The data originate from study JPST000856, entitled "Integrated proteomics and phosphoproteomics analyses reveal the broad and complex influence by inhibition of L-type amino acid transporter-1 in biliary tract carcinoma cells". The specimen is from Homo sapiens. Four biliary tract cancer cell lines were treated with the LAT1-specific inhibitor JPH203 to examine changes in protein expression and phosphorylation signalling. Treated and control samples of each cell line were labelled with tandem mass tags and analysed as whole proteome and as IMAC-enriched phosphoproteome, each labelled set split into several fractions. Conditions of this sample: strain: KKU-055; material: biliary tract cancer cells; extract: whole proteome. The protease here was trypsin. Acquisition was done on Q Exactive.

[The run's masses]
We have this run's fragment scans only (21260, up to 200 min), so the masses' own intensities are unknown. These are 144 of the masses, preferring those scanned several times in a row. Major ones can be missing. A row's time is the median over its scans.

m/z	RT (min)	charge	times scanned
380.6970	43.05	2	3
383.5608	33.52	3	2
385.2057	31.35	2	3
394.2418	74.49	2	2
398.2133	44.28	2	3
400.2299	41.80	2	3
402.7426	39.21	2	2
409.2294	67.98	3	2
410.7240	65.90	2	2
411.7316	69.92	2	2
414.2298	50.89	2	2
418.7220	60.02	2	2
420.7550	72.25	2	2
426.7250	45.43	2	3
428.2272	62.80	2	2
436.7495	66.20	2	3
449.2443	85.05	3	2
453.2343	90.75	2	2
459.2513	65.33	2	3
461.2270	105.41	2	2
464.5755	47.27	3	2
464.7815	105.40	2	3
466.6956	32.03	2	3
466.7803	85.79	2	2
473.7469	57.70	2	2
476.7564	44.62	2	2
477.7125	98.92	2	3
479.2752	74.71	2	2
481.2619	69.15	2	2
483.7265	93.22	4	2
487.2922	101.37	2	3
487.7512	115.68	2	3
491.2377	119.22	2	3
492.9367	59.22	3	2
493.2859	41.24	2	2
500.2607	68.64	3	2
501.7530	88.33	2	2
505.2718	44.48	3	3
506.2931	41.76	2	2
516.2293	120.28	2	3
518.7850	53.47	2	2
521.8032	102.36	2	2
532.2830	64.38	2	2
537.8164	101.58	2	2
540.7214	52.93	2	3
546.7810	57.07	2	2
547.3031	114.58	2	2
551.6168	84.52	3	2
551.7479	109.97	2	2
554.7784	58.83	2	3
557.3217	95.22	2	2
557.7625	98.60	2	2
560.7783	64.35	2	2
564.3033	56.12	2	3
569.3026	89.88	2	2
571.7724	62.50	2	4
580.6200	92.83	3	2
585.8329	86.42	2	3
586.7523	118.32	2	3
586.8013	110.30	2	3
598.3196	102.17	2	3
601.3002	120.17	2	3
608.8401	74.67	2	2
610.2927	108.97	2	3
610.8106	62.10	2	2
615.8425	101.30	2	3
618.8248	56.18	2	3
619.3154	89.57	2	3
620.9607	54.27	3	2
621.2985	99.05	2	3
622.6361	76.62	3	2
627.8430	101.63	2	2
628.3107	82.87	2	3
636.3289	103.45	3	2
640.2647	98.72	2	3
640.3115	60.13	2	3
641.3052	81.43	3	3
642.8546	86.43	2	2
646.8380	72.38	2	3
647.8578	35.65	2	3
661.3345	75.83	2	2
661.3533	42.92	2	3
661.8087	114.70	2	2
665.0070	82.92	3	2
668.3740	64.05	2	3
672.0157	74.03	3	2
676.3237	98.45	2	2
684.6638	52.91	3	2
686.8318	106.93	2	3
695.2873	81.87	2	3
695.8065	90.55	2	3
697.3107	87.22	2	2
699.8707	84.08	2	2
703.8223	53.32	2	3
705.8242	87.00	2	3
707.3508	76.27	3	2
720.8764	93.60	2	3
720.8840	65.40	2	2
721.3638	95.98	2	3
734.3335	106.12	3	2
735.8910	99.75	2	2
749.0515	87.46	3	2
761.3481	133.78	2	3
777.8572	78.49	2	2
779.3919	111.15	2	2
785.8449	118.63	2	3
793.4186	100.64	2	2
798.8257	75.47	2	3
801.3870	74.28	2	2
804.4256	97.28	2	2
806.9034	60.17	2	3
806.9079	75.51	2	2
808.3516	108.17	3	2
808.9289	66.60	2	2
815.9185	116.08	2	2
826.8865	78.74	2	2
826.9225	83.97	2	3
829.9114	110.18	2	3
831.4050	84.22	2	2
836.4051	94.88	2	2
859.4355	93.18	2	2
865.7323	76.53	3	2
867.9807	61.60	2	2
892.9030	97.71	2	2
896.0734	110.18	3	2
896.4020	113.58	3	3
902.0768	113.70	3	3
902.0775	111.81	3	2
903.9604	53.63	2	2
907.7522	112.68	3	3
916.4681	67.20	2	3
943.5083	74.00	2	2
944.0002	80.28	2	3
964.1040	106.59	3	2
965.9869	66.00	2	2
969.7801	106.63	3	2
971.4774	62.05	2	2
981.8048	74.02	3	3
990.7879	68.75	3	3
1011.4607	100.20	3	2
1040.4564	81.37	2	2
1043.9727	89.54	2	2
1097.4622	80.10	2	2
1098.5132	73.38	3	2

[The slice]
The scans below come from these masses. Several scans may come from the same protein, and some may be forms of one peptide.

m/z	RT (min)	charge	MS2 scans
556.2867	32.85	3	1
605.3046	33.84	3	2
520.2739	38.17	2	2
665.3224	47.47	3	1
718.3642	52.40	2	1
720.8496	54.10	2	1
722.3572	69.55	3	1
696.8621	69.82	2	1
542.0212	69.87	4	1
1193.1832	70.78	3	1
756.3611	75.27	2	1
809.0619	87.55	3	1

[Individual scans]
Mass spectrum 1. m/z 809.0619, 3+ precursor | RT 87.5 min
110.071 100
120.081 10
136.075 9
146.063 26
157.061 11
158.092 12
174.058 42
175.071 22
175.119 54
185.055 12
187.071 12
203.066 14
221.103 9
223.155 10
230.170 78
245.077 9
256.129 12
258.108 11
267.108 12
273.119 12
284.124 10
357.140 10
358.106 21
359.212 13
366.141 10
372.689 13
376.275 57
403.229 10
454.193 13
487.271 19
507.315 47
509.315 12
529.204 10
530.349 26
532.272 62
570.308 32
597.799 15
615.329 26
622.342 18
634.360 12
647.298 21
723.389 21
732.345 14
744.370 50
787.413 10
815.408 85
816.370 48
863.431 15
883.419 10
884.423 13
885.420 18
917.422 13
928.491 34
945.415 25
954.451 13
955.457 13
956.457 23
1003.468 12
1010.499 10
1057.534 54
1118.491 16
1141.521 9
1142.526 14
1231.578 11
Suggested sequence: (+229.16)-EQQEAIEHIDEVQN(+0.98)EIDR 99%
Annotated peaks: imm(H) at 110.071, y1-NH3 at 158.092, y1 at 175.119, tag ion at 230.170, internal-DE at 245.077, internal-QE at 258.108, internal-EH at 267.108, y2-NH3 at 273.119, b1 at 359.212, y3 at 403.229, b2 at 487.271, y4 at 532.272, b8^2 at 597.799, b3 at 615.329, y5 at 647.298, b4 at 744.370, a5 at 787.413, b5 at 815.408, b6 at 928.491, y8 at 1003.468, b7 at 1057.534, y9 at 1118.491, y10 at 1231.578

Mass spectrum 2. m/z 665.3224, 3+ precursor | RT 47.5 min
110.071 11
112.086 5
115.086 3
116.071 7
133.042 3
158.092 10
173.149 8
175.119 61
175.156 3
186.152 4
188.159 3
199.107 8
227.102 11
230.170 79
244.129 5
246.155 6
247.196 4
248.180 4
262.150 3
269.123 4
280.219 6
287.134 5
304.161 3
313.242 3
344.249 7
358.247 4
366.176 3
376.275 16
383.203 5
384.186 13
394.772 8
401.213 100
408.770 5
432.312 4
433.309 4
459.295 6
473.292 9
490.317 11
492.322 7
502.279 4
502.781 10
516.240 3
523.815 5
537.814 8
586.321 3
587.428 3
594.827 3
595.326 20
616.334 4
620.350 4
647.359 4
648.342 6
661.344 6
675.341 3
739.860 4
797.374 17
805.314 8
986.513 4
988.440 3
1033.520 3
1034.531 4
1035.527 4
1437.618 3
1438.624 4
Suggested sequence: (+229.16)-K(+229.16)QTEEDC(+57.02)EDPER 99%
Annotated peaks: imm(R-NH3) at 112.086, imm(C(cam)) at 133.042, y1-NH3 at 158.092, y1 at 175.119, internal-PE-CO at 199.107, internal-PE at 227.102, tag ion at 230.170, y2-NH3 at 287.134, y2 at 304.161, b2^2 at 358.247, y3-H2O at 383.203, y3-NH3 at 384.186, y3 at 401.213, b3^2 at 408.770, b4^2 at 473.292, y4 at 516.240, b5^2 at 537.814, b6-H2O^2 at 586.321, b1 at 587.428, b6^2 at 595.326, b7^2 at 675.341, b8^2 at 739.860, b9^2 at 797.374, y6 at 805.314

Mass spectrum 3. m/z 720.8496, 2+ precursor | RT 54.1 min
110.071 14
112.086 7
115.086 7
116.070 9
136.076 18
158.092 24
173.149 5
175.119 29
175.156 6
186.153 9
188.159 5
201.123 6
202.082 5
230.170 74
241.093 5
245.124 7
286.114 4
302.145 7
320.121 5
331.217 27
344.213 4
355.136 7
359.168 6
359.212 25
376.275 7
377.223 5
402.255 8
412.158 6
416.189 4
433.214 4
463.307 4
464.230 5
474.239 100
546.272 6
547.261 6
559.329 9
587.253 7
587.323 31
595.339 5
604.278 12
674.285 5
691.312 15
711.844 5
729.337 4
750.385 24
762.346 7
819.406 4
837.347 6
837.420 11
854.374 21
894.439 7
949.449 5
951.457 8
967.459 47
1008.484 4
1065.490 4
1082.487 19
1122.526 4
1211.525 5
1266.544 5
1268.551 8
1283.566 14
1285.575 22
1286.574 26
Suggested sequence: (+229.16)-EDIYSGGGGGGSR 99%
Annotated peaks: imm(R-NH3) at 112.086, imm(Y) at 136.076, y1-NH3 at 158.092, y1 at 175.119, internal-SGG at 202.082, tag ion at 230.170, y2-NH3 at 245.124, y3-NH3 at 302.145, a1 at 331.217, y4-NH3 at 359.168, b1 at 359.212, y5-NH3 at 416.189, y5 at 433.214, b2 at 474.239, y7 at 547.261, a3 at 559.329, y8-NH3 at 587.253, b3 at 587.323, y8 at 604.278, y9-NH3 at 674.285, y9 at 691.312, parent-H2O^2 at 711.844, b4 at 750.385, b5-H2O at 819.406, y10-NH3 at 837.347, b5 at 837.420, y10 at 854.374, b6 at 894.439, y11-H2O at 949.449, b7 at 951.457, y11 at 967.459, b8 at 1008.484, y12 at 1082.487, b10 at 1122.526

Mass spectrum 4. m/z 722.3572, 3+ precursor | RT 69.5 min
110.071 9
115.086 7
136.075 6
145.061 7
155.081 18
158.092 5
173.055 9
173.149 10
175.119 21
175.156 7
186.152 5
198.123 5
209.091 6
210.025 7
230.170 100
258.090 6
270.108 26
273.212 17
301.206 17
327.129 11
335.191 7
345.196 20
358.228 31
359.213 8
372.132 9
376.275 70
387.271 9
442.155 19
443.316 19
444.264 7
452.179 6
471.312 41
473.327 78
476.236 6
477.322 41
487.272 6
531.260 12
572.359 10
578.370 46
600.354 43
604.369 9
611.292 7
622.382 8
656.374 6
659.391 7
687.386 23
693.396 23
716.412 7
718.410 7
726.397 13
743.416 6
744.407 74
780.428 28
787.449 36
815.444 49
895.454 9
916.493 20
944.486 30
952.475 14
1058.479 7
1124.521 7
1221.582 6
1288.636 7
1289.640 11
Suggested sequence: (+229.16)-AGLESGAEPGDGDSDTTK(+229.16) 99%
Annotated peaks: internal-SG at 145.061, internal-PG at 155.081, internal-GD at 173.055, tag ion at 230.170, internal-PGD at 270.108, a1 at 273.212, b1 at 301.206, internal-PGDG at 327.129, b2 at 358.228, y1 at 376.275, internal-PGDGD at 442.155, a3 at 443.316, b3 at 471.312, y2 at 477.322, a4 at 572.359, y3 at 578.370, b4 at 600.354, y10^2 at 611.292, a5 at 659.391, b5 at 687.386, y4 at 693.396, a6 at 716.412, b6-H2O at 726.397, b6 at 744.407, y5 at 780.428, a7 at 787.449, b7 at 815.444, y6 at 895.454, a8 at 916.493, b8 at 944.486, y7 at 952.475, y9 at 1124.521, y10 at 1221.582

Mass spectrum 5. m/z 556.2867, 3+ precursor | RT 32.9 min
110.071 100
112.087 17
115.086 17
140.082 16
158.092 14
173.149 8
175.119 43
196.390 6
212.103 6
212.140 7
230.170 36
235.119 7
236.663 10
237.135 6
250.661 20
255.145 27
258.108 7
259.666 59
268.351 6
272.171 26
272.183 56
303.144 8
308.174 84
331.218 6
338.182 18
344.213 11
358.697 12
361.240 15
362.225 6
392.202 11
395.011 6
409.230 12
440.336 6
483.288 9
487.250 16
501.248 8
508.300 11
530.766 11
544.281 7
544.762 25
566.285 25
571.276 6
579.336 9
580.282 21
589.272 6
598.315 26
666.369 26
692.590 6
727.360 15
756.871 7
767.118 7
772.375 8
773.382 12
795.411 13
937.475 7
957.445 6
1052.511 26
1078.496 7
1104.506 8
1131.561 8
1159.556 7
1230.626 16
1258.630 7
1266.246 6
Suggested sequence: (+229.16)-NRN(+0.98)EQESAVHPR 99%
Annotated peaks: imm(H) at 110.071, imm(R-NH3) at 112.087, y1-NH3 at 158.092, y1 at 175.119, tag ion at 230.170, internal-HP at 235.119, internal-VH at 237.135, b2^2 at 250.661, y2-NH3 at 255.145, internal-EQ at 258.108, y2 at 272.171, b3^2 at 308.174, b1 at 344.213, y3-NH3 at 392.202, y3 at 409.230, b2-NH3 at 483.288, b6^2 at 501.248, y4 at 508.300, b7^2 at 544.762, b8-H2O^2 at 571.276, y5 at 579.336, b8^2 at 580.282, b3-NH3 at 598.315, y6 at 666.369, b4-NH3 at 727.360, y7 at 795.411, y9 at 1052.511, a8 at 1131.561, b8 at 1159.556, a9 at 1230.626, b9 at 1258.630

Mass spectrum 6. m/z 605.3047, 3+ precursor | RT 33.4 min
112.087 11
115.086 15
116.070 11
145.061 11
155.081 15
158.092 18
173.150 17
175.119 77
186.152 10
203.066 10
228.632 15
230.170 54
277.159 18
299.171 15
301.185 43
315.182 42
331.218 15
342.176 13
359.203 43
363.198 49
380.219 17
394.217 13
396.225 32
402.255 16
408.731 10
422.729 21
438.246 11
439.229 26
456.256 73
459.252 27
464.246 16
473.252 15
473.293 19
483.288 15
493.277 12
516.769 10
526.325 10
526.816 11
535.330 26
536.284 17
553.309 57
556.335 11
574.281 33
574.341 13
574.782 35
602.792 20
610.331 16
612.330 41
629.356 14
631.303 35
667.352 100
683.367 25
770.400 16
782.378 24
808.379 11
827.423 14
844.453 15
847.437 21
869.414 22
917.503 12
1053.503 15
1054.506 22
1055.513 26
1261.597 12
Suggested sequence: (+229.16)-RGGEASGTSDGGPPPSR 99%
Annotated peaks: imm(R-NH3) at 112.087, internal-SG at 145.061, internal-GP at 155.081, y1-NH3 at 158.092, y1 at 175.119, internal-SD at 203.066, y4^2 at 228.632, tag ion at 230.170, y5^2 at 277.159, b4^2 at 315.182, y3-NH3 at 342.176, y3 at 359.203, b6^2 at 394.217, b7^2 at 422.729, y4-H2O at 438.246, y4-NH3 at 439.229, y4 at 456.256, b8-H2O^2 at 464.246, b8^2 at 473.252, b3-NH3 at 483.288, b9^2 at 516.769, y5-NH3 at 536.284, y5 at 553.309, b10^2 at 574.281, b10^2 iso1 at 574.782, b11^2 at 602.792, y6 at 610.331, b4-NH3 at 612.330, b4 at 629.356, b12^2 at 631.303, y7 at 667.352, b5-NH3 at 683.367, b6-NH3 at 770.400, y8 at 782.378, b7-NH3 at 827.423, b7 at 844.453, y9 at 869.414, b12 at 1261.597
Probable second peptide in the scan: (+229.16)-TAATASDSTR, 2+, precursor 605.32. Ions: y3 at 363.198, b2 at 402.255, b3 at 473.293, b4 at 574.341, y8 at 808.379, b7 at 847.437

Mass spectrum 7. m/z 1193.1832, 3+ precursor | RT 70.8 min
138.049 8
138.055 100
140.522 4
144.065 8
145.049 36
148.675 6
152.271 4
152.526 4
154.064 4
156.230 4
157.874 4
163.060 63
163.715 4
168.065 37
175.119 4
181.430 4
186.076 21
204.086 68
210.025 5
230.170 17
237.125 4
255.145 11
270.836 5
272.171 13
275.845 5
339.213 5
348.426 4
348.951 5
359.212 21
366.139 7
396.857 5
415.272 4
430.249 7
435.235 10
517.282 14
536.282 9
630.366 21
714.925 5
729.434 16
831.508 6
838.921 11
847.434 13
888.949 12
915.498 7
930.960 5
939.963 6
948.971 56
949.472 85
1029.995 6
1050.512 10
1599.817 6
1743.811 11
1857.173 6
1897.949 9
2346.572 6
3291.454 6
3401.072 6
Suggested sequence: (+229.16)-EASIVGENETYPR, glycosylated (about 1882 Da of glycan, composition uncertain), taking the precursor as the M+2 isotope peak 90%
Annotated peaks: ox HexNAc fragment at 138.055, ox HexNAc fragment at 144.065, ox HexNAc-2H2O at 168.065, y1 at 175.119, ox HexNAc-H2O at 186.076, ox HexNAc at 204.086, tag ion at 230.170, y2-NH3 at 255.145, y2 at 272.171, b1 at 359.212, ox HexHexNAc at 366.139, b2 at 430.249, y3 at 435.235, b3 at 517.282, y4 at 536.282, b4 at 630.366, b5 at 729.434, Y0^2 at 847.434, b7 at 915.498, Y1^2 at 948.971, Y1^2 iso1 at 949.472, Y2^2 at 1050.512

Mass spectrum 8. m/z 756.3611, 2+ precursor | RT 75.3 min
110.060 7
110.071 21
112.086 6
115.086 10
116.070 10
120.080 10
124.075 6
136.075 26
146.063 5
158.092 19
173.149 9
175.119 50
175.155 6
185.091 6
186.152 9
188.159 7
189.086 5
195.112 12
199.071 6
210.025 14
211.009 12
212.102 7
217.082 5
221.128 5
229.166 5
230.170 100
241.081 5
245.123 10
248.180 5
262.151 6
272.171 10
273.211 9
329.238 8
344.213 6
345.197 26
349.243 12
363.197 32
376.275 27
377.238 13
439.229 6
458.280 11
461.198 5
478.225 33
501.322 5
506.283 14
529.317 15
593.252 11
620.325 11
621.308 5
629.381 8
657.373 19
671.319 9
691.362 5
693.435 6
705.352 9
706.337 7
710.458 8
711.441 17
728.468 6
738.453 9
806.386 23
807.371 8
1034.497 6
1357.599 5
Suggested sequence: (+229.16)-FENADLN(+0.98)DTSR 99%
Annotated peaks: imm(R-NH3) at 112.086, imm(F) at 120.080, y1-NH3 at 158.092, y1 at 175.119, tag ion at 230.170, y2-NH3 at 245.123, y2 at 262.151, a1 at 349.243, y3 at 363.197, b1 at 377.238, y4-NH3 at 461.198, y4 at 478.225, b2 at 506.283, y5 at 593.252, b3 at 620.325, b4 at 691.362, y6 at 706.337, b5 at 806.386, b7 at 1034.497

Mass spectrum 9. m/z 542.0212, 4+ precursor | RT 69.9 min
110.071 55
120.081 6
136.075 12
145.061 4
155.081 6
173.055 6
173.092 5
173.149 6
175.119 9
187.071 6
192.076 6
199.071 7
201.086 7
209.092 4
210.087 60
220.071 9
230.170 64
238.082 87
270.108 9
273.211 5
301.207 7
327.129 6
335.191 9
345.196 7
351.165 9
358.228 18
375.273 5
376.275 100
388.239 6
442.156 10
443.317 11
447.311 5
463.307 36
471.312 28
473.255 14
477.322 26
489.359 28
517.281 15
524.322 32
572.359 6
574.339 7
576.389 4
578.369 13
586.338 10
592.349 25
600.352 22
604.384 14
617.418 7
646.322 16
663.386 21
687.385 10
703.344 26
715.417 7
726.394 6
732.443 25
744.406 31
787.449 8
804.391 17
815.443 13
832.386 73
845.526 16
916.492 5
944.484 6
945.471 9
Same neutral mass as scan 4, at another charge and at about the same time. Shared peaks include that scan's b4, b5, b6, b7, b8, y1, y2 and y3.
Suggested sequence: (+229.16)-AGLESGAEPGDGDSDTTK(+229.16) 99%
Annotated peaks: tag ion at 230.170, internal-PGD at 270.108, a1 at 273.211, b1 at 301.207, internal-PGDG at 327.129, b2 at 358.228, y1 at 376.275, internal-PGDGD at 442.156, a3 at 443.317, b3 at 471.312, y2 at 477.322, a4 at 572.359, y3 at 578.369, b4 at 600.352, b5 at 687.385, b6-H2O at 726.394, b6 at 744.406, a7 at 787.449, b7 at 815.443, a8 at 916.492, b8 at 944.484

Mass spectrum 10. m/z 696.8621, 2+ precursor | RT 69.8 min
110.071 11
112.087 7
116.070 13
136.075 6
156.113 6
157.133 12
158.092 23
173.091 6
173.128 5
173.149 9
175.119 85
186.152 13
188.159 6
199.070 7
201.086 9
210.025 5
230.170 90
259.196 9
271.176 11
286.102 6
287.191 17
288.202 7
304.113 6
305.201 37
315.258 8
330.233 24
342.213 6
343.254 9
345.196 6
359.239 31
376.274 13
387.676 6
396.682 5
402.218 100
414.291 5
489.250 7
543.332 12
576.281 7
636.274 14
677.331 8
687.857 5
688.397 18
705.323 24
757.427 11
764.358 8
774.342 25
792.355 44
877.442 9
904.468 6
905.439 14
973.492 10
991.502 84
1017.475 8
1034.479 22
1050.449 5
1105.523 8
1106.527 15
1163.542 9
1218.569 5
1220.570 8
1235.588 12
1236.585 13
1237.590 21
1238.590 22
Suggested sequence: (+229.16)-GN(+0.98)SSESIEAIR 99%
Annotated peaks: imm(R-NH3) at 112.087, y1-NH3 at 158.092, internal-EA-CO at 173.091, y1 at 175.119, internal-EA at 201.086, tag ion at 230.170, a1 at 259.196, y2-NH3 at 271.176, internal-SSE-H2O at 286.102, b1 at 287.191, y2 at 288.202, internal-SSE at 304.113, y3-NH3 at 342.213, y3 at 359.239, b2 at 402.218, b3 at 489.250, b4 at 576.281, a5 at 677.331, parent-H2O^2 at 687.857, y6 at 688.397, b5 at 705.323, a6 at 764.358, b6-H2O at 774.342, b6 at 792.355, a7 at 877.442, y8 at 904.468, b7 at 905.439, y9-H2O at 973.492, y9 at 991.502, b8 at 1034.479, b9 at 1105.523, y10 at 1106.527

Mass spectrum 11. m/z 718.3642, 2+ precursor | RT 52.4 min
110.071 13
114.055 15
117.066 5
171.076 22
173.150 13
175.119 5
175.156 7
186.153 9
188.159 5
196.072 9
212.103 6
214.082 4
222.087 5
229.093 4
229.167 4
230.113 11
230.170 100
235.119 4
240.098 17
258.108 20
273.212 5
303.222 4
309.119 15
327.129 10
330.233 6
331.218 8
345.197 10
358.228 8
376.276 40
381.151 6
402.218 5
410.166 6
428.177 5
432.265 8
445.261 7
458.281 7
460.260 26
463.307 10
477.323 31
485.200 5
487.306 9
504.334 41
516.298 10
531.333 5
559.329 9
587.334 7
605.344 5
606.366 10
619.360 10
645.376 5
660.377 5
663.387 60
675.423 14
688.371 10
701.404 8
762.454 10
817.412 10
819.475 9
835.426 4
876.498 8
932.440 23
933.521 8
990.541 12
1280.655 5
Suggested sequence: (+42.01)-AGSSTGGGGVGETK(+229.16) 99%
Annotated peaks: b1 at 114.055, b2 at 171.076, internal-GGGG at 229.093, a3 at 230.113, tag ion at 230.170, b3-H2O at 240.098, b3 at 258.108, b4-H2O at 327.129, y1 at 376.276, b5-H2O at 428.177, y2 at 477.323, b6-H2O at 485.200, y3 at 606.366, y4-H2O at 645.376, y4 at 663.387, y5 at 762.454, y6 at 819.475, y7 at 876.498, y8 at 933.521, y9 at 990.541

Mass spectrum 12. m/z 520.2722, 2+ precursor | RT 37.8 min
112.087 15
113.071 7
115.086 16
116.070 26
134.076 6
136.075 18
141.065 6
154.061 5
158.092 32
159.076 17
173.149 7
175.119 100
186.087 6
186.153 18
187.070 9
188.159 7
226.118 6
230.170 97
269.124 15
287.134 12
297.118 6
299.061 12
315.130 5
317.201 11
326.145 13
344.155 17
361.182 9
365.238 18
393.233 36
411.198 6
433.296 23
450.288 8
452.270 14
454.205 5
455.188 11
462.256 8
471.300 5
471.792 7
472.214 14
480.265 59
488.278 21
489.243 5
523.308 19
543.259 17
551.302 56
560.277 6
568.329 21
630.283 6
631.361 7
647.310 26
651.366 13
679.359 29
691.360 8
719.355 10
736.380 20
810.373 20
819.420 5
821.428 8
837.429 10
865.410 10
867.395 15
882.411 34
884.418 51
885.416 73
Suggested sequence: (+229.16)-YSAQGER 99%
Annotated peaks: imm(R-NH3) at 112.087, imm(Y) at 136.075, internal-SA-H2O at 141.065, y1-NH3 at 158.092, internal-SA at 159.076, y1 at 175.119, internal-QG at 186.087, internal-GE at 187.070, tag ion at 230.170, y2-NH3 at 287.134, internal-QGE-H2O at 297.118, internal-QGE at 315.130, y3-NH3 at 344.155, y3 at 361.182, a1 at 365.238, b1 at 393.233, a2 at 452.270, b2-H2O at 462.256, y4-NH3 at 472.214, b2 at 480.265, y4 at 489.243, a3 at 523.308, b3 at 551.302, y5 at 560.277, y6-NH3 at 630.283, y6 at 647.310, a4 at 651.366, b4 at 679.359, b5-NH3 at 719.355, b5 at 736.380

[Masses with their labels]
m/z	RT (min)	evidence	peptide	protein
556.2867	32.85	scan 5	(+229.16)-NRN(+0.98)EQESAVHPR	DBNL
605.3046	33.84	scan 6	(+229.16)-RGGEASGTSDGGPPPSR	DVL2
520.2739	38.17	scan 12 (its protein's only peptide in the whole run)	(+229.16)-YSAQGER	EEF1E1 (rests on one peptide)
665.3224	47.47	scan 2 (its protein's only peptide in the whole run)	(+229.16)-K(+229.16)QTEEDC(+57.02)EDPER	NRDE2 (rests on one peptide)
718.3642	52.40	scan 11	(+42.01)-AGSSTGGGGVGETK(+229.16)	DVL2
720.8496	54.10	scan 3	(+229.16)-EDIYSGGGGGGSR	HNRNPA0
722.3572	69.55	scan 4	(+229.16)-AGLESGAEPGDGDSDTTK(+229.16)	DKC1
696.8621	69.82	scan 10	(+229.16)-GN(+0.98)SSESIEAIR	OPA1
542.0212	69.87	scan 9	(+229.16)-AGLESGAEPGDGDSDTTK(+229.16)	DKC1
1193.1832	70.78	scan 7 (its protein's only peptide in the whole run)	(+229.16)-EASIVGENETYPR with an N-glycan of about 1882 Da, composition not settled, taking the precursor as the M+2 isotope peak	SEL1L (rests on one peptide)
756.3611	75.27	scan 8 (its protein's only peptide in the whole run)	(+229.16)-FENADLN(+0.98)DTSR	BCAS3 (rests on one peptide)
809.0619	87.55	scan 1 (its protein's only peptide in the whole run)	(+229.16)-EQQEAIEHIDEVQN(+0.98)EIDR	SET (or a close relative) (rests on one peptide)

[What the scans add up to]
- Scans 6 and 11: 2 peptides of Segment polarity protein dishevelled homolog DVL-2 (DVL2, O14641). These scans cover residues 2-15 and 633-649 of its 736 residues.